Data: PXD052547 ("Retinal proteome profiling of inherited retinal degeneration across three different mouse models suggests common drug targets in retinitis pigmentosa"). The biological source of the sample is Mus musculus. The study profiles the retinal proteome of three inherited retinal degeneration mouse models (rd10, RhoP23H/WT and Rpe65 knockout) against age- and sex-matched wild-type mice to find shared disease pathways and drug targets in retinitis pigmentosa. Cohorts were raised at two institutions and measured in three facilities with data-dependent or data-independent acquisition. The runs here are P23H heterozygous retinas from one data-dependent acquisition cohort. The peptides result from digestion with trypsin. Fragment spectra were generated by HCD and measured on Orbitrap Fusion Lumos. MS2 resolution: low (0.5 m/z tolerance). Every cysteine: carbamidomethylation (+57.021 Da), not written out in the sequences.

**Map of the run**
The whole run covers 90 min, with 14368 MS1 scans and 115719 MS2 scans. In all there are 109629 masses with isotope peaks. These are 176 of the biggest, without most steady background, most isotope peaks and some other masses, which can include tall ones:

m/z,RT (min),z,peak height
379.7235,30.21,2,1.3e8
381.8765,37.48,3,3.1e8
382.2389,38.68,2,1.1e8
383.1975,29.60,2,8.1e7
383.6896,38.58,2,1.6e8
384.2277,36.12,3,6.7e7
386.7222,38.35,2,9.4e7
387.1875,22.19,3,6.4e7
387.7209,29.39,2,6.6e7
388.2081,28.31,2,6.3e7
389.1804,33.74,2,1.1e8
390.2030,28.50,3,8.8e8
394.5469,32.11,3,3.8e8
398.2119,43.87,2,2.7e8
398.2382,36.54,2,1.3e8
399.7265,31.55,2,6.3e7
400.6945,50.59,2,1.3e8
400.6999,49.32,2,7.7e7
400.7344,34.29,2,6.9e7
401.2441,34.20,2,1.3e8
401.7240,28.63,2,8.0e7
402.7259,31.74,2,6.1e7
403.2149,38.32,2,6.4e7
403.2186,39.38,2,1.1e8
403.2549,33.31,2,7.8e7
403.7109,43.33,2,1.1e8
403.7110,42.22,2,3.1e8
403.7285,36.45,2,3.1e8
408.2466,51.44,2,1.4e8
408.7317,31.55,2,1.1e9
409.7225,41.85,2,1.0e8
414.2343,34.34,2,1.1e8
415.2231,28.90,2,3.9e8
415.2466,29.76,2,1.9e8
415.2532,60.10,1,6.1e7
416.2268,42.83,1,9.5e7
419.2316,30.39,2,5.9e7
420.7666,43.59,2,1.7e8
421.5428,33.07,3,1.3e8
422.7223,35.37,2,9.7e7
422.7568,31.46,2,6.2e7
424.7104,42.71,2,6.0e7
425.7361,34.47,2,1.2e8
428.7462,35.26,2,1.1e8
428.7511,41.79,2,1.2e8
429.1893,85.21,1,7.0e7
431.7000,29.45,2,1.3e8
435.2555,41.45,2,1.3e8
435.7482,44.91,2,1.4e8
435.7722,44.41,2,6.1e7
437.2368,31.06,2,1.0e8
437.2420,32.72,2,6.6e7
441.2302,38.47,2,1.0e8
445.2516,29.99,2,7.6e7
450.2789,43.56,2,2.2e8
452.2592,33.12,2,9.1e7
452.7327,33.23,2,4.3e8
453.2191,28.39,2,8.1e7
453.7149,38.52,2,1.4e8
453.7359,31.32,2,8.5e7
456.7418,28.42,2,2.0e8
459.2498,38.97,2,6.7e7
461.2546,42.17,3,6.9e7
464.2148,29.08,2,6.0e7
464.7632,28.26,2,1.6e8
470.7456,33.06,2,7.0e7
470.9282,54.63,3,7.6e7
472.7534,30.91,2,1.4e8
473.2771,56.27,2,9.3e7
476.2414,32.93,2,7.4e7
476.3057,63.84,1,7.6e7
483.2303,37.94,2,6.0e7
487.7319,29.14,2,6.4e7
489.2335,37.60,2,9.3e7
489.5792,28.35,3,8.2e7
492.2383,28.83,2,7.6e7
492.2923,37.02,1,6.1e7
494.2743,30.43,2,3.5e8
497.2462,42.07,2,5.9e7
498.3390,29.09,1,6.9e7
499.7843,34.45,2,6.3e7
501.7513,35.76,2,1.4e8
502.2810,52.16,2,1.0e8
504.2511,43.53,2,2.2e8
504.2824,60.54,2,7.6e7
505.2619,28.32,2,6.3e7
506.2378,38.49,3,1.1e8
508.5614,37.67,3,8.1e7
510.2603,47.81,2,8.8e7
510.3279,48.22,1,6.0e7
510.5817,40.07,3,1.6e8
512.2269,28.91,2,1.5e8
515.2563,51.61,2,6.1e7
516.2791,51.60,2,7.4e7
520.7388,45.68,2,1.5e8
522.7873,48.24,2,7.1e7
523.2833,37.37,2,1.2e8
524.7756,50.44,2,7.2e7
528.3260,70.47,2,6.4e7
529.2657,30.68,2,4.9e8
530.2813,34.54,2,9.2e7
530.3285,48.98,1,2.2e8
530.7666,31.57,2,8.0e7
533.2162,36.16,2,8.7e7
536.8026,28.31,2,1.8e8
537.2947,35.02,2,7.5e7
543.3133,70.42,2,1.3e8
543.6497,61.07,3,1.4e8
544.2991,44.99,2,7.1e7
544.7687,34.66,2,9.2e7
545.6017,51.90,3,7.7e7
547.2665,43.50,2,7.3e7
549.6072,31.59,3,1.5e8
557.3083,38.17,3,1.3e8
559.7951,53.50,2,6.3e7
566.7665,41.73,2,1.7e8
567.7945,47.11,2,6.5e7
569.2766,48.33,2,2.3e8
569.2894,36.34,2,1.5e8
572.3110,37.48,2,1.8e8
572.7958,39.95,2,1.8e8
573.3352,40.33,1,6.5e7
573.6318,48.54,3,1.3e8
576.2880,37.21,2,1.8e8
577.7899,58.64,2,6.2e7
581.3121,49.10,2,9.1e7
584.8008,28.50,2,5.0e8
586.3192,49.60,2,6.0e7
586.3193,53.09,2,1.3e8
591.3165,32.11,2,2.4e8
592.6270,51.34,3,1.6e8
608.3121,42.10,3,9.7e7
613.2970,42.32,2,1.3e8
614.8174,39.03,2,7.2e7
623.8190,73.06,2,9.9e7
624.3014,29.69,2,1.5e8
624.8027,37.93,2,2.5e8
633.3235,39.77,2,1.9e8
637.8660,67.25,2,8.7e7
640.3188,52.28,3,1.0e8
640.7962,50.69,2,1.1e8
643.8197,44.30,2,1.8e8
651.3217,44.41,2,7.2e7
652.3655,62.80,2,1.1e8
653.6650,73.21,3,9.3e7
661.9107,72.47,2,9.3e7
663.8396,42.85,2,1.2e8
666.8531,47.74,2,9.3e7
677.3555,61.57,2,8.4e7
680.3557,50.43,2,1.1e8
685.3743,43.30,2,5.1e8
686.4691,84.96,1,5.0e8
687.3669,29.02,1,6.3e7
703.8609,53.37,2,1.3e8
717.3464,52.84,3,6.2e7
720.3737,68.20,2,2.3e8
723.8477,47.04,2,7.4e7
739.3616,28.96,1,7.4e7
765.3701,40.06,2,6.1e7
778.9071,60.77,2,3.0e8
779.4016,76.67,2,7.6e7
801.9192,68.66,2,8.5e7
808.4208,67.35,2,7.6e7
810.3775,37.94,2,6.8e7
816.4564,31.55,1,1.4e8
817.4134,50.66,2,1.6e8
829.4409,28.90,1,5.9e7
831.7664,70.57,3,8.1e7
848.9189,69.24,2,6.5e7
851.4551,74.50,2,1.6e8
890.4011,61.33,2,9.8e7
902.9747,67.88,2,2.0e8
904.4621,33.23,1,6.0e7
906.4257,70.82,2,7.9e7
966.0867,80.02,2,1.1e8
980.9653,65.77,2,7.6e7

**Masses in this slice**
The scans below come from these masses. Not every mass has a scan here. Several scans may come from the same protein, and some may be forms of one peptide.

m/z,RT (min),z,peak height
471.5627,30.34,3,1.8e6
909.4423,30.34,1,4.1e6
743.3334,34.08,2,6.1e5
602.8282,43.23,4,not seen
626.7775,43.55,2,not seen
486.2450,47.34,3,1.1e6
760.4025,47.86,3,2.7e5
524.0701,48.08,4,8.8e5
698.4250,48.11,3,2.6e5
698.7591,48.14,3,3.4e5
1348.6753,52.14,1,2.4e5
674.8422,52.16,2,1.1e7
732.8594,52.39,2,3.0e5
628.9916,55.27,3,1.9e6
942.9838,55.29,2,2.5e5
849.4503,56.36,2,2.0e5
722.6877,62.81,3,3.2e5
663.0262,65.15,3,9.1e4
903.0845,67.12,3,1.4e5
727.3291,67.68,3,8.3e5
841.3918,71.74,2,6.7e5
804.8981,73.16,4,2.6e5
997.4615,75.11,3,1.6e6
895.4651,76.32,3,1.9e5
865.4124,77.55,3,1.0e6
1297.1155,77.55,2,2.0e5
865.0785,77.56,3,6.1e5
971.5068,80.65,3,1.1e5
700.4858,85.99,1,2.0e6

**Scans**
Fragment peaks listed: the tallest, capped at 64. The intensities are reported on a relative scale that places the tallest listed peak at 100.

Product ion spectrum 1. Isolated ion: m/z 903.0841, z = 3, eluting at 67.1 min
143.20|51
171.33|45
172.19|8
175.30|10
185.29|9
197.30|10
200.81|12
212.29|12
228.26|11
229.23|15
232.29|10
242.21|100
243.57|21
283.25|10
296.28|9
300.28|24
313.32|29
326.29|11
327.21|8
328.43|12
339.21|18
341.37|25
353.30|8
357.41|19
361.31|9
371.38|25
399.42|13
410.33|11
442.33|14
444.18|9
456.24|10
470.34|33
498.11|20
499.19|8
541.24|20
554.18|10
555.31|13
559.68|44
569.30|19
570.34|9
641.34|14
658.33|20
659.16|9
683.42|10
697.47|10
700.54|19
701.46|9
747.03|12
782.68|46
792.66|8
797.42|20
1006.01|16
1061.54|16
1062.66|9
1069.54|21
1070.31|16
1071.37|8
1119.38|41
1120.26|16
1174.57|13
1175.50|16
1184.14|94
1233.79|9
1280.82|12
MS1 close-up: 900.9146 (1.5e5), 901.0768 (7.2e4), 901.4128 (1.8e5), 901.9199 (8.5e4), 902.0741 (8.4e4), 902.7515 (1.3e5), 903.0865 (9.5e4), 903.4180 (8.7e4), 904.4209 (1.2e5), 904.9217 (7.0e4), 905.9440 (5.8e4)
Best candidate: GIAVEVQDTPNACATFN(+0.98)FLCHEGR (confidence 45%) or GIAVEVQDTPN(+0.98)ACATFNFLCHEGR (confidence 30%) or GIAVEVQDTPNACATFNFLCHEGR as its M+1 isotope (confidence 10%)
Labelled peaks under the best match:
a2 143.20
b2 or b4^2 171.33
y1 175.30
y2 232.29
b3 242.21
a4 313.32
b4 341.37
y3 361.31
a5 442.33
b5 470.34
y4 498.11
y4 isotope 499.19
b6 569.30
b6 isotope 570.34
y5-NH3 or y10^2 641.34
y5 658.33
y5 isotope 659.16
b7 697.47
y19^3 747.03
y13^2 792.66
y17^2 1006.01
y19^2 1119.38
y20^2 1184.14
y21^2 1233.79

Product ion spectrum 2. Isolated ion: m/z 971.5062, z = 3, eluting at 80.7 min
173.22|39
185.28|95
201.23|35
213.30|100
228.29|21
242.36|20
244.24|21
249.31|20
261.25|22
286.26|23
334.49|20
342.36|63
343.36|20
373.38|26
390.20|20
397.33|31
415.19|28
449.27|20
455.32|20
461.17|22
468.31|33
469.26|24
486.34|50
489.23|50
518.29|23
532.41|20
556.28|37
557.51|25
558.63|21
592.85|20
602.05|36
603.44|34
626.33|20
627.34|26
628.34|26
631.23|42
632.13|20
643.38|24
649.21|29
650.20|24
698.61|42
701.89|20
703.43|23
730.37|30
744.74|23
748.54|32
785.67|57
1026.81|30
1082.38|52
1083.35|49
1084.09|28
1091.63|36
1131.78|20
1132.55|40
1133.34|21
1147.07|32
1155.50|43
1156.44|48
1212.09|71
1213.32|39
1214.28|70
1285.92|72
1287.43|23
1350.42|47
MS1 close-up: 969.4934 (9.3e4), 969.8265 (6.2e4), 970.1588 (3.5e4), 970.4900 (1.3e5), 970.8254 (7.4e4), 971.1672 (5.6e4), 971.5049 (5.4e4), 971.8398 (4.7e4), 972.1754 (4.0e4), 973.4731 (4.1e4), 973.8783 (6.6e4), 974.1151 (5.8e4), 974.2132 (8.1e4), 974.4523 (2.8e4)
Best candidate: SIVDAYVLLN(+0.98)LGDSVTTDHISPAGNIAR (confidence 70%) or SIVDAYVLLNLGDSVTTDHISPAGNIAR as its M+1 isotope (confidence 5%)
The 1 Da shift has two readings: isotope or deamidation.
Labelled peaks under the best match:
a2 173.22
b2 201.23
y2-H2O 228.29
b4-H2O 397.33
b4 415.19
y4-H2O 455.32
b5 486.34
y7 698.61
b7-H2O 730.37
b7 748.54
y8 785.67
y20^2 1026.81
y22^2 1132.55
y23^2 1214.28

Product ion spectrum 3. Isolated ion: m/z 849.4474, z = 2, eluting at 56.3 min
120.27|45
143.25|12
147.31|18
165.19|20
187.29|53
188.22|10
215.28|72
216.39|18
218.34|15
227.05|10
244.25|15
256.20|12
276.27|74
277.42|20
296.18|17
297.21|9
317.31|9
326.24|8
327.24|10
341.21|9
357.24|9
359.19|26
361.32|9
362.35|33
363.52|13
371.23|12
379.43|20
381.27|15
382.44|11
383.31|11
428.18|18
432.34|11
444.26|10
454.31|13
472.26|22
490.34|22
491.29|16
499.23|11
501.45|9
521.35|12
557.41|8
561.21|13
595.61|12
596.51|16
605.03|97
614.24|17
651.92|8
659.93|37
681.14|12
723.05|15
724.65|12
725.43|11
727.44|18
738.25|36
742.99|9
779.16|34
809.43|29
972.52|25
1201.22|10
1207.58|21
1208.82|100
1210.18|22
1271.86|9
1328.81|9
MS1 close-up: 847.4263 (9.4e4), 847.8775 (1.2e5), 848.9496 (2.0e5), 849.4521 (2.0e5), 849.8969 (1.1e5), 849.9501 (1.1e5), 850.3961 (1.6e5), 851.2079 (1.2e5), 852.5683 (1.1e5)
Best candidate: TLFQPQTGTYQ(+0.98)TLAK (confidence 55%) or TLFQPQTGTYQTLAK as its M+1 isotope (confidence 25%) or TLFQPQ(+0.98)TGTYQTLAK (confidence 5%)
Labelled peaks under the best match:
imm. F 120.27
y1 147.31
a2 187.29
b2 215.28
y2 218.34
b3 362.35
y4 432.34
b4 490.34
y11^2 605.03
y12-H2O^2 659.93
y6 724.65
y11 1208.82

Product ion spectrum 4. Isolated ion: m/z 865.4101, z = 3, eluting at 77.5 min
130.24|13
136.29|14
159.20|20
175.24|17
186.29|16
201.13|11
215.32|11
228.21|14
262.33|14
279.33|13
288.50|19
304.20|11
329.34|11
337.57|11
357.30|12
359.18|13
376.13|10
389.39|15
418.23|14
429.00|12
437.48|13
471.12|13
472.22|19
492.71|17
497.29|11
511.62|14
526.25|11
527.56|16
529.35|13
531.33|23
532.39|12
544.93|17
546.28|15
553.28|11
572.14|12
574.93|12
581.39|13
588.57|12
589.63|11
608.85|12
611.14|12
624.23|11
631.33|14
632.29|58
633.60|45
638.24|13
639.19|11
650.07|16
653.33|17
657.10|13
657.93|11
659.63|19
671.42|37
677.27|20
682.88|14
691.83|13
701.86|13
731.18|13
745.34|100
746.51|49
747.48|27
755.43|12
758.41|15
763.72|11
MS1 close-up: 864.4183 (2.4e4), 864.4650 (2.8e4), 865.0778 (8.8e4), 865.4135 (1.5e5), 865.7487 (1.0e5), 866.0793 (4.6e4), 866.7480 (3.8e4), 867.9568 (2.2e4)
Best candidate: LNEDMACSVAGITSDANVLTNELR as its M+1 isotope (confidence 30%) or LNEDMACSVAGITSDAN(+0.98)VLTNELR (confidence 10%)
Labelled peaks under the best match:
y1 175.24
b2 228.21
b3 357.30
b4 472.22
y4 531.33
b12^2 631.33
y5 632.29
y6 745.34
y6 isotope 746.51

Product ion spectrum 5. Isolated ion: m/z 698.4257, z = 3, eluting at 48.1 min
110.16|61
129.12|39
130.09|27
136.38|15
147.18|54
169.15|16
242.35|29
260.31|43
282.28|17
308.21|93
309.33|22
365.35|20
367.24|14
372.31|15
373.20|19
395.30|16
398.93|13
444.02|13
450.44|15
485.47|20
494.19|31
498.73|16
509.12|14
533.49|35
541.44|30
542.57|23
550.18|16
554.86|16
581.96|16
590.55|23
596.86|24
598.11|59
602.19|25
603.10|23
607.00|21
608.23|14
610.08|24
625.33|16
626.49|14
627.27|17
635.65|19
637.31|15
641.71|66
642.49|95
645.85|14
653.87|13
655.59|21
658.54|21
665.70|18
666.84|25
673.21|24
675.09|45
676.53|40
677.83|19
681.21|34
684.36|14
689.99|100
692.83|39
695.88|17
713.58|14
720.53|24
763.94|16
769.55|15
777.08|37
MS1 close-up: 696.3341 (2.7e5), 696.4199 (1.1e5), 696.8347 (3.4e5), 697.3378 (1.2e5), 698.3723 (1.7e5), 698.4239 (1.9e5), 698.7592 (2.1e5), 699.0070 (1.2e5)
Best candidate: VAHPIRPKPPSATSIPAILK (confidence 99%)
Labelled peaks:
imm. H 110.16
y1-H2O 129.12
y1 147.18
y2 260.31
b3 308.21
y3 373.20
b8^2 450.44
y5 541.44
y12^2 598.11
parent-H2O^3 692.83
b14^2 720.53
b15^2 777.08

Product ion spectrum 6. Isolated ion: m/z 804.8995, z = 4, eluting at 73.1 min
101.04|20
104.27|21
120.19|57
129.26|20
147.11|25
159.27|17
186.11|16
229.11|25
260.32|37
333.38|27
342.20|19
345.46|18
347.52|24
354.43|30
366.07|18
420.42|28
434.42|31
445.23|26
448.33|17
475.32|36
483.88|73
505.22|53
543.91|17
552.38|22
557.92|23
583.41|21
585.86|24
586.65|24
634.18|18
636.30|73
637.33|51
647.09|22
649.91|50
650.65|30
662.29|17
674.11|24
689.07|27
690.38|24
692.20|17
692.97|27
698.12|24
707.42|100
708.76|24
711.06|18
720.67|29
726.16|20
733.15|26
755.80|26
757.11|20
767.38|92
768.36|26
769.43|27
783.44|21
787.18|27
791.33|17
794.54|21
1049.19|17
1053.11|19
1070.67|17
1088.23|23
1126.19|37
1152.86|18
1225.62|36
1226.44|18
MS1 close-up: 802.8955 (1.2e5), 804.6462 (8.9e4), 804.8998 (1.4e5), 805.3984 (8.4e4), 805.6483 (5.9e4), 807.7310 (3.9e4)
Best candidate: QLHEQAMQFGQLLTHLDTTQQMMASSLK as its M+1 isotope (confidence 75%) or QLHEQAMQFGQLLTHLDTTQ(+0.98)QMMASSLK (confidence 10%)
Labelled peaks under the best match:
a1 101.04
imm. M 104.27
imm. F 120.19
y1 147.11
y2 260.32
b6^2 354.43
y4 434.42
y8^2 448.33
b8^2 483.88
y5 505.22
b10^2 585.86
y6 or b5 636.30
b11^2 649.91
b6-NH3 690.38
b6 707.42
y7 767.38
y7 isotope 768.36
b19-H2O^2 1088.23
y11 1225.62
y11 isotope 1226.44

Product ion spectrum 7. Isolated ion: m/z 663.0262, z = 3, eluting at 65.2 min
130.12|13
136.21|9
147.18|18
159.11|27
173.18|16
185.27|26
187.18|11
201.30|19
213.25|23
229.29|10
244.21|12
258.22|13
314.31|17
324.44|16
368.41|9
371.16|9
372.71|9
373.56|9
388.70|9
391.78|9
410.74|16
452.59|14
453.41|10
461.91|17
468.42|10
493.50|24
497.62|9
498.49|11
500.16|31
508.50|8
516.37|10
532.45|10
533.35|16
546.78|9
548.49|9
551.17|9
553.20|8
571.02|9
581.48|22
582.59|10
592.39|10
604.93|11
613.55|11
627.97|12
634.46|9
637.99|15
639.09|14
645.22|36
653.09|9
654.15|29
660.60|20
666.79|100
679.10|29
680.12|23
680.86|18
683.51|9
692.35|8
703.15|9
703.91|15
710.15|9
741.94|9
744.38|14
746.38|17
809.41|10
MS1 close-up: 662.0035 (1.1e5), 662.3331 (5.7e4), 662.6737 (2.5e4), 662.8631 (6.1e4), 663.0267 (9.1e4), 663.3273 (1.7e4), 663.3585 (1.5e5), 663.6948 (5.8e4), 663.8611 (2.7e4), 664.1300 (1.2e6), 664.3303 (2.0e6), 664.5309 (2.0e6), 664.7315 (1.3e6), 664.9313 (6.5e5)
Best candidate: IVTPGK(+43.01)GILAADESVGSMAK (confidence 90%)
Labelled peaks:
y1 147.18
a2 185.27
b2 213.25
b3 314.31
b5 468.42
y5 493.50
b10^2 or y10^2 497.62
y6 592.39
b8 809.41

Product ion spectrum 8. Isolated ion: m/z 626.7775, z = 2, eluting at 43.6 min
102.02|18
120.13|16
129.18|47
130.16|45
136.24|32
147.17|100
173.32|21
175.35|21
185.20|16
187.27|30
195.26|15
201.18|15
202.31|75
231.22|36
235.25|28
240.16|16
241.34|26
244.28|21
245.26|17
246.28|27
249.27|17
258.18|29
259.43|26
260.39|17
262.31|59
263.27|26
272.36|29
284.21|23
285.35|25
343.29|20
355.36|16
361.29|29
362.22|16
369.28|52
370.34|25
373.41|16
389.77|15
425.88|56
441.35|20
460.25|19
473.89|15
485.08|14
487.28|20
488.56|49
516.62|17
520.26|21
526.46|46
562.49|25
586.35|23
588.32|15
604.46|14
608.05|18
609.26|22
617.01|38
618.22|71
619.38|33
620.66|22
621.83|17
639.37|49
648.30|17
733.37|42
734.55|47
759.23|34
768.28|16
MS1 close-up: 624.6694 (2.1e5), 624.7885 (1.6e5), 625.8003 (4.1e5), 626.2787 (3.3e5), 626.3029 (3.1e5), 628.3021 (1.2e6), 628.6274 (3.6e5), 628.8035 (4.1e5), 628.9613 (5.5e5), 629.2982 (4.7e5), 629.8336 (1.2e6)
Best candidate: no reliable match

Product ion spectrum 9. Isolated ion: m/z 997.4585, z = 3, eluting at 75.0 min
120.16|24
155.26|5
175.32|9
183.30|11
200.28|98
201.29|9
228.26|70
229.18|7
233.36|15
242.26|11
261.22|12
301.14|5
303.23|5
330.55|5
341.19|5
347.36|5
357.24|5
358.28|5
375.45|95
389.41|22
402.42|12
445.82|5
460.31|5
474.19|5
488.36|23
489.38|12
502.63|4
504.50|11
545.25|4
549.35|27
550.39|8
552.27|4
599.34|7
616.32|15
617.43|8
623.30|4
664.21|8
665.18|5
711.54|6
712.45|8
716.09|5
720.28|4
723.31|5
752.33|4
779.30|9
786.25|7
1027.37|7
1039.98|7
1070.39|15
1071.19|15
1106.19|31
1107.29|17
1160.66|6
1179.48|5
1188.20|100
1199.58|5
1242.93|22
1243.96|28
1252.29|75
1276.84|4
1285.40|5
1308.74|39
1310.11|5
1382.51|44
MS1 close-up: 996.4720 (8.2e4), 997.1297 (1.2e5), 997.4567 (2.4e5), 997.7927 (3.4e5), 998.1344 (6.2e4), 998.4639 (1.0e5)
Best candidate: no peptide assigned

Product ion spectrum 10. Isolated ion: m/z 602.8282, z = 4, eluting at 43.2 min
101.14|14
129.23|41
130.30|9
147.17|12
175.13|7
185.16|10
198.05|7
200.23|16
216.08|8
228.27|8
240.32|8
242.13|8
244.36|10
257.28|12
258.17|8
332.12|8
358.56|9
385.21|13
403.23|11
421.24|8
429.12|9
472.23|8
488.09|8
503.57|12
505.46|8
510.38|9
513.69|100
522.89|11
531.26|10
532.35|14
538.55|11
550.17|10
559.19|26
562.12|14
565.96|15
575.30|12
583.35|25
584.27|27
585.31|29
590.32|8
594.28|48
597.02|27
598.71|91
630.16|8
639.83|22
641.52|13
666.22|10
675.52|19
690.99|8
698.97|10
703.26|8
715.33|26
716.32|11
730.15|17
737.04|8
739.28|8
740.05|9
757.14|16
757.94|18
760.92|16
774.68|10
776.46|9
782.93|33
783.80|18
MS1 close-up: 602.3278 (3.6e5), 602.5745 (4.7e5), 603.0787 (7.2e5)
Best candidate: KAAMEALQSQALHATSQQPLRK as its M+1 isotope (confidence 90%)
Labelled peaks:
y1-H2O 129.23
y1 147.17
b2 200.23
b7^2 358.56
y4 513.69
b5 531.26
b6-NH3 585.31
y5 641.52
y12^2 675.52
b7 715.33
b7 isotope 716.32
b15^2 776.46
y14^2 782.93

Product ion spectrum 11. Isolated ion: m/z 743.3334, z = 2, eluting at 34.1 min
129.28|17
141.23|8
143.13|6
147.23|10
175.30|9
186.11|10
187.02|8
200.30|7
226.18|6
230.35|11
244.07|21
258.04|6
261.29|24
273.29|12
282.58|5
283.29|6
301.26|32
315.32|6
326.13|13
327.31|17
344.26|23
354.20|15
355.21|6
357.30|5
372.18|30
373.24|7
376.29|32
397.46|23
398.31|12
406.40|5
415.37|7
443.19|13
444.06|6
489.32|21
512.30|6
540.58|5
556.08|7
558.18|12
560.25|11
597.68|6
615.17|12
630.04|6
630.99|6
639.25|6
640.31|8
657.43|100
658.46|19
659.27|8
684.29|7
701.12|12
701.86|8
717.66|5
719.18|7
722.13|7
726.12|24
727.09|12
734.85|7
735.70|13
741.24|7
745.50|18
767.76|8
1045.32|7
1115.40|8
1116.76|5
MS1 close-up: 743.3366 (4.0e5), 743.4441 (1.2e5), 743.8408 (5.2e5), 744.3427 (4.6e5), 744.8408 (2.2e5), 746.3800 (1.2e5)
Best candidate: NDAASQPGNQSDPGK (confidence 98%)
Labelled peaks:
y1-H2O 129.28
y1 147.23
y2-H2O 186.11
b2 230.35
a3 273.29
y3 or b3 301.26
a4 344.26
b4-H2O 354.20
b4 372.18
y11^2 558.18
b7 684.29
b8 741.24
y7 745.50

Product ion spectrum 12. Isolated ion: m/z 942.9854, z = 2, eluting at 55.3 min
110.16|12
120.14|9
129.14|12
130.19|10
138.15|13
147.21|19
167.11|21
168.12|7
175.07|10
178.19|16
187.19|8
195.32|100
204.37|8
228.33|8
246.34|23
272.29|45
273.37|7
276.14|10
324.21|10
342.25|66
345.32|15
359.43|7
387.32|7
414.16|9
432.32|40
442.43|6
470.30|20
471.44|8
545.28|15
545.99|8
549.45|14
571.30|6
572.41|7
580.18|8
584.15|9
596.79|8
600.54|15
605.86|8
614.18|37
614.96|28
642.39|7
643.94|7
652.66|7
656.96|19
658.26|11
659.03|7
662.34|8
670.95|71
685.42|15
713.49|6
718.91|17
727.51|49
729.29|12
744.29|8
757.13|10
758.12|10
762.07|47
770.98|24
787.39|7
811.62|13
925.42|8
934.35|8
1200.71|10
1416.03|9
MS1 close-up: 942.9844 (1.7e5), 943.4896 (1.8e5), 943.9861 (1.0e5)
Best candidate: GHFQNTEFHELISVVK (confidence 99%)
Labelled peaks:
imm. H 110.16
imm. F 120.14
y1-H2O 129.14
y1 147.21
a2 167.11
b2-NH3 178.19
b2 195.32
y2-H2O 228.33
y2 246.34
b3-H2O 324.21
b3 342.25
y3 345.32
y4 432.32
a4 442.43
b4 470.30
b4 isotope 471.44
b10^2 614.18
y11-H2O^2 642.39
b11^2 670.95
b6 685.42
b12^2 727.51
b13-H2O^2 762.07
b13^2 770.98
parent-H2O^2 934.35
y10 1200.71

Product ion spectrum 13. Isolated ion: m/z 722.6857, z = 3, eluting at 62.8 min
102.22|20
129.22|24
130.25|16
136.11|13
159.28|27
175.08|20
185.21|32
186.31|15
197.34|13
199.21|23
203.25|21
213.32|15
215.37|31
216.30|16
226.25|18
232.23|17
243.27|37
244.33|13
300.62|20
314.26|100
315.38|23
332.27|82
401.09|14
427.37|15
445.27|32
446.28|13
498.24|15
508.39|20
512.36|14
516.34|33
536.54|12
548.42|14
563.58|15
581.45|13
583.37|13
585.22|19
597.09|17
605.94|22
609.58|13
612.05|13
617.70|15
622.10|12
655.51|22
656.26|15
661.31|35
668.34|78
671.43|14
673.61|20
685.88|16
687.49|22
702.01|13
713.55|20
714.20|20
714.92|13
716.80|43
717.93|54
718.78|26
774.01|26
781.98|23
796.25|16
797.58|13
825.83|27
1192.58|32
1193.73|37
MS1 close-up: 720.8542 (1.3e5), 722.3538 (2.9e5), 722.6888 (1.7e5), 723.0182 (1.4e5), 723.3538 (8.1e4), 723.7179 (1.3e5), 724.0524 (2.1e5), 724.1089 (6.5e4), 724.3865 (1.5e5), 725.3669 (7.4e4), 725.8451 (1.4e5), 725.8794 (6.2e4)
Best candidate: DSELASQNKPLWQCYLGR as its M+1 isotope (confidence 85%)
Labelled peaks:
imm. Y 136.11
imm. W 159.28
y1 or a2 175.08
b2-H2O 185.21
b2 203.25
y2 232.23
b3-H2O 314.26
b3 332.27
b4 445.27
b4 isotope 446.28
b5-H2O 498.24
y4 508.39
b5 516.34
y8^2 548.42
b11-H2O^2 583.37
y9^2 597.09
y10^2 661.31
y5 668.34
parent-H2O^3 716.80
y11^2 717.93
y12^2 781.98
y6 796.25
y13^2 825.83
y9 1192.58

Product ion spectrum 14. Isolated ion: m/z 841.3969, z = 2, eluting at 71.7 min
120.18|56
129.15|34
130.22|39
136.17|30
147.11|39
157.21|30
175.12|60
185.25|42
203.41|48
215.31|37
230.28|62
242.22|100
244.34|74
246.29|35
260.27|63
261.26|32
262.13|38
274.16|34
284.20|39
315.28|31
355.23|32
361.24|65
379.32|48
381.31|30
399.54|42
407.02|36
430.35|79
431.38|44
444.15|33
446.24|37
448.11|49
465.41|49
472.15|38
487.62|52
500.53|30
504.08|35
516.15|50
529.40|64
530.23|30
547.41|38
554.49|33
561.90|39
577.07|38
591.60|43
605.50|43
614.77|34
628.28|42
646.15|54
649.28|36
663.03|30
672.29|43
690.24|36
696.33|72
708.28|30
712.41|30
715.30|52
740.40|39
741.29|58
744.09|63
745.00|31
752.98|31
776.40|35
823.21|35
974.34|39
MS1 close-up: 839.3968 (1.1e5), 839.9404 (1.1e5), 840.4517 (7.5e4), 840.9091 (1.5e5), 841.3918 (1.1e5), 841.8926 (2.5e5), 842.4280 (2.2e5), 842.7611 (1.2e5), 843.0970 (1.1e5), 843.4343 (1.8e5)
Best candidate: DNMSVVLVCFSNAPK as its M+1 isotope (confidence 75%)
Labelled peaks:
imm. F 120.18
y1-H2O 129.15
y1 147.11
b2 230.28
y2 244.34
y3 315.28
b3 361.24
b4 448.11
y5 516.15
b5 547.41
b6-H2O 628.28
b6 646.15
y7 823.21

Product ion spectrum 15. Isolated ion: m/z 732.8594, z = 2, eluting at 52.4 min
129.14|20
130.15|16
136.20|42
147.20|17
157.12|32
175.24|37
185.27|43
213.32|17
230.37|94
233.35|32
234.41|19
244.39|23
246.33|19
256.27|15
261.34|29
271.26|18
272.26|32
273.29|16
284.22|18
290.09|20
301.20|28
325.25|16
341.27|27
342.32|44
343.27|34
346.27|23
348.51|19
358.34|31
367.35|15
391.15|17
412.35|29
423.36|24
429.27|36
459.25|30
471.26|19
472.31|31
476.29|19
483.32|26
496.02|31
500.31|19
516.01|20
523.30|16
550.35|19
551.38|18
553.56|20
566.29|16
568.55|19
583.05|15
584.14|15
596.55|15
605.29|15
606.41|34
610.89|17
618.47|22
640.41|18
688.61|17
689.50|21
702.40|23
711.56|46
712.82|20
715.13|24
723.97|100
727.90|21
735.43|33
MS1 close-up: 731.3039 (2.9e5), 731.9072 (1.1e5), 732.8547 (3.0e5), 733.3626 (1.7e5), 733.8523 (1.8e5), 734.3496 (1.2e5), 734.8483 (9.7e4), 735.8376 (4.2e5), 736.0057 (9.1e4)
Best candidate: DNAGAATEEFIK(+43.01)R (confidence 90%)
Labelled peaks:
y1-H2O 157.12
y1 175.24
b2 230.37
b3-NH3 284.22
b3 301.20
b4-NH3 341.27
y2 346.27
b4 358.34
b5-NH3 412.35
b5 429.27
y3 459.25
b6-NH3 or y7^2 483.32
b6 500.31
y4 606.41
y11^2 618.47
parent-H2O^2 723.97
y5 735.43

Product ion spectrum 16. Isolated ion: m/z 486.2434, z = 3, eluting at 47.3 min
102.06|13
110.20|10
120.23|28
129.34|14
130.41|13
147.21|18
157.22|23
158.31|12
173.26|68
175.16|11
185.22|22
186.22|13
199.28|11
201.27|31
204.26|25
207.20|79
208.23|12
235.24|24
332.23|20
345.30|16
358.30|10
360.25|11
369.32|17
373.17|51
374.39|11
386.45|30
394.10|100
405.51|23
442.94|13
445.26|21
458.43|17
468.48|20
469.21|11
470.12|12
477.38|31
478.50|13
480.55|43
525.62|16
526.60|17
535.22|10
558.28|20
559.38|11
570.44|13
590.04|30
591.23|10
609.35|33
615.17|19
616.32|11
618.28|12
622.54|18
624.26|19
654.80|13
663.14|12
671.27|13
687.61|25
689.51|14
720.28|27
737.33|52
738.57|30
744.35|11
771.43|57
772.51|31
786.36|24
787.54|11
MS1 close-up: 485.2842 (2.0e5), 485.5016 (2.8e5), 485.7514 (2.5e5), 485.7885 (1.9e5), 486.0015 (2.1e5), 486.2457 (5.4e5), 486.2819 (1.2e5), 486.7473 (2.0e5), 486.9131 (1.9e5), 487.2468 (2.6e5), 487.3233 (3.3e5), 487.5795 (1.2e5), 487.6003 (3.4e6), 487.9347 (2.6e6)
Best candidate: ASLVAMM(+15.99)AGSDFIK (confidence 40%) or ASLVAM(+15.99)MAGSDFIK (confidence 15%)
The site of the modification is ambiguous.
Labelled peaks under the best match:
imm. F 120.23
y1 147.21
y7^2 369.32
y8^2 442.94
b10^2 468.48
parent-H2O^3 480.55
b11^2 525.62
y5 609.35
b7 720.28
y7 737.33

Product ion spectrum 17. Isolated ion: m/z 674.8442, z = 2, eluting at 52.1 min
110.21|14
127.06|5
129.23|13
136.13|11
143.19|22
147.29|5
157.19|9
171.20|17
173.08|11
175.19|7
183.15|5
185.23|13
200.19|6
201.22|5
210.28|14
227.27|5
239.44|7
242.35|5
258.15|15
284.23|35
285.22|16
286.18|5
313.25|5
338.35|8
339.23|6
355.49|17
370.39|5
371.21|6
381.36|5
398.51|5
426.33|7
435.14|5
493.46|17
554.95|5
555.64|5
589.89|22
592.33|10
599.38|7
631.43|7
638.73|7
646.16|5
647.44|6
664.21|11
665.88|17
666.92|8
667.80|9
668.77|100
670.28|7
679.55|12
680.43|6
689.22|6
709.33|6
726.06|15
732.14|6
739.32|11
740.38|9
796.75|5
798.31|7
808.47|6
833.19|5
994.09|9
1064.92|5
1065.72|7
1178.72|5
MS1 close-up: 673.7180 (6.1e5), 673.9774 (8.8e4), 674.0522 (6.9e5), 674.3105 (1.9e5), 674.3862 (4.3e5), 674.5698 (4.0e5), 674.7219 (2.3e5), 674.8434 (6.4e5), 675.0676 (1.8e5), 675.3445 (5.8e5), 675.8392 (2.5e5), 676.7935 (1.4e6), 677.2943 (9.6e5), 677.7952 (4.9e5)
Against scan 7, the neutral mass is about 638.38 Da lighter. The peaks in common include scan 7's y1, y5 and y6. Shifted by that mass: that scan's b8 to 171.20 (b2 here).
Best candidate: GILAADESVGSMAK (confidence 99%)
Labelled peaks:
y1-H2O 129.23
a2 143.19
y1 147.29
b2 171.20
y2-H2O 200.19
b3 284.23
b4 355.49
b5 426.33
y5 493.46
y12^2 589.89
y6 592.33
parent-H2O^2 665.88
b7 670.28
y7 679.55
y7 isotope 680.43
b8-H2O 739.32
y8 808.47
y11 1065.72
y12 1178.72

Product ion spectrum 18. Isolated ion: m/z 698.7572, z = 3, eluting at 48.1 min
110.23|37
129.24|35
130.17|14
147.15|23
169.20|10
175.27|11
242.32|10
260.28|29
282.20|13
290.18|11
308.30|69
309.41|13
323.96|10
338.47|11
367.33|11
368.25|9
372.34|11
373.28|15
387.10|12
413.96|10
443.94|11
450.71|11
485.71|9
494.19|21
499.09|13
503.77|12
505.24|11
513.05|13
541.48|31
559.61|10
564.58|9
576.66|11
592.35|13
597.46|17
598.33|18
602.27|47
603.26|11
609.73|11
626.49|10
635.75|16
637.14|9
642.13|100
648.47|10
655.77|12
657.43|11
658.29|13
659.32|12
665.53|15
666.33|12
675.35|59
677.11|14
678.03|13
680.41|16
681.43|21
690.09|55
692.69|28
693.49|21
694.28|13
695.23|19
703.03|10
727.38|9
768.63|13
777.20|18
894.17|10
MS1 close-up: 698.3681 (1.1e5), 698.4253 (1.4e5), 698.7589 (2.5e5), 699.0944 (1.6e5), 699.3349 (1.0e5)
Best candidate: VAHPIRPKPPSATSIPAILK as its M+1 isotope (confidence 75%) or VAHPIR(+0.98)PKPPSATSIPAILK (confidence 10%)
The 1 Da shift has two readings: isotope or deamidation.
Labelled peaks under the best match:
imm. H 110.23
y1-H2O 129.24
y1 147.15
y2 260.28
b3-H2O 290.18
b3 308.30
y3 373.28
b9^2 499.09
y5 541.48
b12^2 626.49
y18^3 642.13
b6-NH3 657.43
b13^2 677.11
parent-H2O^3 692.69
b15^2 777.20

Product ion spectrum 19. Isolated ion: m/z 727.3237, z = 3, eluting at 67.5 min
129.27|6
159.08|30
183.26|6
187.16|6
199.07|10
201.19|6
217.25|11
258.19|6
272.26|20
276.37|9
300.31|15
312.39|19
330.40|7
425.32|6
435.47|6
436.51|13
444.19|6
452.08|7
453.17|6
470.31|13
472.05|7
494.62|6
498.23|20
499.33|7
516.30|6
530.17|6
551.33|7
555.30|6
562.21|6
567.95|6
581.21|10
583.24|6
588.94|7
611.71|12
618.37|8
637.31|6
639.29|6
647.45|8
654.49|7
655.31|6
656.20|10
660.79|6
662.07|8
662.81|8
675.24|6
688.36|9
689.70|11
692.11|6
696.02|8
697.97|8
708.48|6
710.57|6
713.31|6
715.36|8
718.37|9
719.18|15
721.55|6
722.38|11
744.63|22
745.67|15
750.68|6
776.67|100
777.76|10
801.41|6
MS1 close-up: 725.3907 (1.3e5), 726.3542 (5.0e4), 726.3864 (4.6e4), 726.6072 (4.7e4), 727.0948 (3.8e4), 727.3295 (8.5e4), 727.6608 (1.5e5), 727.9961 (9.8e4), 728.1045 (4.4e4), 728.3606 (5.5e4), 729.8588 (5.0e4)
Best candidate: ESIWLPFM(+15.99)ETELHCDEK (confidence 99%)
Labelled peaks:
imm. W 159.08
b2-H2O 199.07
b2 217.25
y2 276.37
b3-H2O 312.39
b3 330.40
b4-H2O 498.23
b4-H2O isotope 499.33
y4 551.33
y9^2 581.21
y10^2 654.49
y5 688.36
b6-H2O 708.48
y12^2 776.67
y6 801.41

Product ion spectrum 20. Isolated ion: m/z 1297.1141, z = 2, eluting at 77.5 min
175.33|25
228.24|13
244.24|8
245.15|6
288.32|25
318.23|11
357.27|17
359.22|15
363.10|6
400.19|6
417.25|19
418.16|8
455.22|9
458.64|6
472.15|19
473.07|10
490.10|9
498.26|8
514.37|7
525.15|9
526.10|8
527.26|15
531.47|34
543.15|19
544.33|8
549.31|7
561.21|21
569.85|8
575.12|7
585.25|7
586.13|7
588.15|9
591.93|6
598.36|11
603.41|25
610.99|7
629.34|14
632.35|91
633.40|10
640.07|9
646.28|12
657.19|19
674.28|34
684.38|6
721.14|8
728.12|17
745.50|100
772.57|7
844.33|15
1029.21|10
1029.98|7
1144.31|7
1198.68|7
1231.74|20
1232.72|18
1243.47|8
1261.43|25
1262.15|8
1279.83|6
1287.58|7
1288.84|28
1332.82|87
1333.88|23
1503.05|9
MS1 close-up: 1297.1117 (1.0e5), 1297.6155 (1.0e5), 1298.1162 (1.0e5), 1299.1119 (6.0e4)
Best candidate: LNEDMACSVAGITSDANVLTNELR (confidence 99%)
Labelled peaks:
y1 175.33
b2 228.24
y2 288.32
b3 357.27
y3-NH3 400.19
y3 417.25
b4-NH3 455.22
b4 472.15
y4-NH3 514.37
y4 531.47
b5-H2O 585.25
b5-NH3 586.13
b5 603.41
y5 632.35
y5 isotope 633.40
a6 646.28
b6-NH3 657.19
b6 674.28
y6 745.50
y7 844.33
y11 1231.74
y11 isotope 1232.72
b12-H2O 1243.47
b12 1261.43
y12 1332.82
y12 isotope 1333.88
y14 1503.05

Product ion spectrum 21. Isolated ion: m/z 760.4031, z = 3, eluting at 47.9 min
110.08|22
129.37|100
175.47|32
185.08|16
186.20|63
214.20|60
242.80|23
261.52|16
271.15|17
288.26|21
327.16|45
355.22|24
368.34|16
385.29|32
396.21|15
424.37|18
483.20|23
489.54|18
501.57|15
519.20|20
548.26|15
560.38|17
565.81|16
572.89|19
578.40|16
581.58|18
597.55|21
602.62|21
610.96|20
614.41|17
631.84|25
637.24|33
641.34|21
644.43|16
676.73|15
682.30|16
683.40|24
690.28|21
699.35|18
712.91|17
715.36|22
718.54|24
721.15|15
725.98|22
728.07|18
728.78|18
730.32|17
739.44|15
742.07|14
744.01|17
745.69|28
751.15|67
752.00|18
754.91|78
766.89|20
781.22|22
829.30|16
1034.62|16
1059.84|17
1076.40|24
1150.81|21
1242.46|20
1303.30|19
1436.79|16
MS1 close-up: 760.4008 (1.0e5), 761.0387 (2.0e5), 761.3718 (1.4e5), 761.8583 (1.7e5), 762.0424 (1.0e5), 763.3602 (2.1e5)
Best candidate: KAAMEALQSQALHATSQQPLR (confidence 99%)
Labelled peaks:
imm. H 110.08
y1 175.47
y2 288.26
y3-NH3 368.34
y3 385.29
y15^3 560.38
y11-H2O^2 or b6 602.62
y5 641.34
b7 715.36
b14^2 725.98
y20^2 1076.40
y10 1150.81
y13 1436.79

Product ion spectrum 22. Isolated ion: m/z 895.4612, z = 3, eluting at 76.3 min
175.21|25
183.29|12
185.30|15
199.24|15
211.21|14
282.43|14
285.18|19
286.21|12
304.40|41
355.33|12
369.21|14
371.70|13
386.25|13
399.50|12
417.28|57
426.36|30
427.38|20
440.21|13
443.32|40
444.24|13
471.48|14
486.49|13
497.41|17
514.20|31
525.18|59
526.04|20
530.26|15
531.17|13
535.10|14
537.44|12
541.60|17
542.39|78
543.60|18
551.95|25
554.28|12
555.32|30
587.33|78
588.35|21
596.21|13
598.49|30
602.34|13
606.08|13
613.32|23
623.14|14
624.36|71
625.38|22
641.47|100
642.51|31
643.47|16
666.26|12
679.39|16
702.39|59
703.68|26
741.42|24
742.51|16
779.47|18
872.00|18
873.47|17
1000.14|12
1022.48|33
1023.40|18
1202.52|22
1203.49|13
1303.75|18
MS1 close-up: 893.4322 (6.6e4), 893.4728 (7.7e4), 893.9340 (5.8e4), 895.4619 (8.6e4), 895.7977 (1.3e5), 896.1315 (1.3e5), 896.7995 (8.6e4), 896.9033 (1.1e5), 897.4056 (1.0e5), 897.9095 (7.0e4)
Best candidate: VDK(+43.01)GVVPLAGTDGETTTQGLDGLLER (confidence 90%)
Labelled peaks:
y1 175.21
y2 304.40
b3-NH3 369.21
b3 386.25
y3 417.28
b8^2 426.36
b4 443.32
b4 isotope 444.24
b5 542.39
y5 587.33
y5 isotope 588.35
b12^2 598.49
b6 641.47
b6 isotope 642.51
y6 702.39
y20^2 1022.48
y12 1303.75

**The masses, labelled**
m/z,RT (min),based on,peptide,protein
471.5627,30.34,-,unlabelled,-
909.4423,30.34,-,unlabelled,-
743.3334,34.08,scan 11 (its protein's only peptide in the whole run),NDAASQPGNQSDPGK,Myocd (rests on one peptide)
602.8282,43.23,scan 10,KAAMEALQSQALHATSQQPLRK as its M+1 isotope,Septin8
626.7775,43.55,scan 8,unlabelled,-
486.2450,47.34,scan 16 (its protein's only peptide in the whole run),ASLVAMM(+15.99)AGSDFIK (only a guess),"Dera, if the peptide is right (rests on one peptide)"
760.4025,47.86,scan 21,KAAMEALQSQALHATSQQPLR,Septin8
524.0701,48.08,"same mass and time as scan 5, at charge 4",VAHPIRPKPPSATSIPAILK,Prpf19
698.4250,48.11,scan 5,VAHPIRPKPPSATSIPAILK,Prpf19
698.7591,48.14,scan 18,VAHPIRPKPPSATSIPAILK as its M+1 isotope (uncertain),Prpf19
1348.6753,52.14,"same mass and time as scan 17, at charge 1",GILAADESVGSMAK,Aldoc
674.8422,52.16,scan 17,GILAADESVGSMAK,Aldoc
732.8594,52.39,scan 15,DNAGAATEEFIK(+43.01)R,Aldoc
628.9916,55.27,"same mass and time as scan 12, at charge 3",GHFQNTEFHELISVVK,Rbbp9
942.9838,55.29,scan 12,GHFQNTEFHELISVVK,Rbbp9
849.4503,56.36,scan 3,TLFQPQTGTYQ(+0.98)TLAK (modification uncertain),Sec24c
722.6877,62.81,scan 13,DSELASQNKPLWQCYLGR as its M+1 isotope,Pds5b
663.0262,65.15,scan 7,IVTPGK(+43.01)GILAADESVGSMAK,Aldoc
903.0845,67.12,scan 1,GIAVEVQDTPNACATFN(+0.98)FLCHEGR (modification uncertain),Ndufaf3
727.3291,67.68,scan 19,ESIWLPFM(+15.99)ETELHCDEK,Rbbp9
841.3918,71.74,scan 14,DNMSVVLVCFSNAPK as its M+1 isotope (uncertain),"Ppm1b, if the peptide is right"
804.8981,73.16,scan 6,QLHEQAMQFGQLLTHLDTTQQMMASSLK as its M+1 isotope (uncertain),"Dctn2, if the peptide is right"
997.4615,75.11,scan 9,unlabelled,-
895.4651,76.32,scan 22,VDK(+43.01)GVVPLAGTDGETTTQGLDGLLER,Aldoc
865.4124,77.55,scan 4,LNEDMACSVAGITSDANVLTNELR as its M+1 isotope (only a guess),"Psma4, if the peptide is right"
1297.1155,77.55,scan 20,LNEDMACSVAGITSDANVLTNELR,Psma4
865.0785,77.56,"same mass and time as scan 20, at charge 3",LNEDMACSVAGITSDANVLTNELR,Psma4
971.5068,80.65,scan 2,SIVDAYVLLN(+0.98)LGDSVTTDHISPAGNIAR (uncertain),"Aco1, if the peptide is right"
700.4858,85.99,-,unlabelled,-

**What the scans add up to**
- Scans 7, 15, 17 and 22: 4 peptides of Fructose-bisphosphate aldolase C (Aldoc, P05063). These scans cover residues 23-42, 109-134 and 319-331 of its 363 residues.
- Scans 10 and 21: 2 peptides of Septin-8 (Septin8, Q8CHH9). These scans cover residues 402-423 of its 429 residues.
- Scans 12 and 19: 2 peptides of Serine hydrolase RBBP9 (Rbbp9, O88851). These scans cover residues 52-68 and 164-179 of its 186 residues.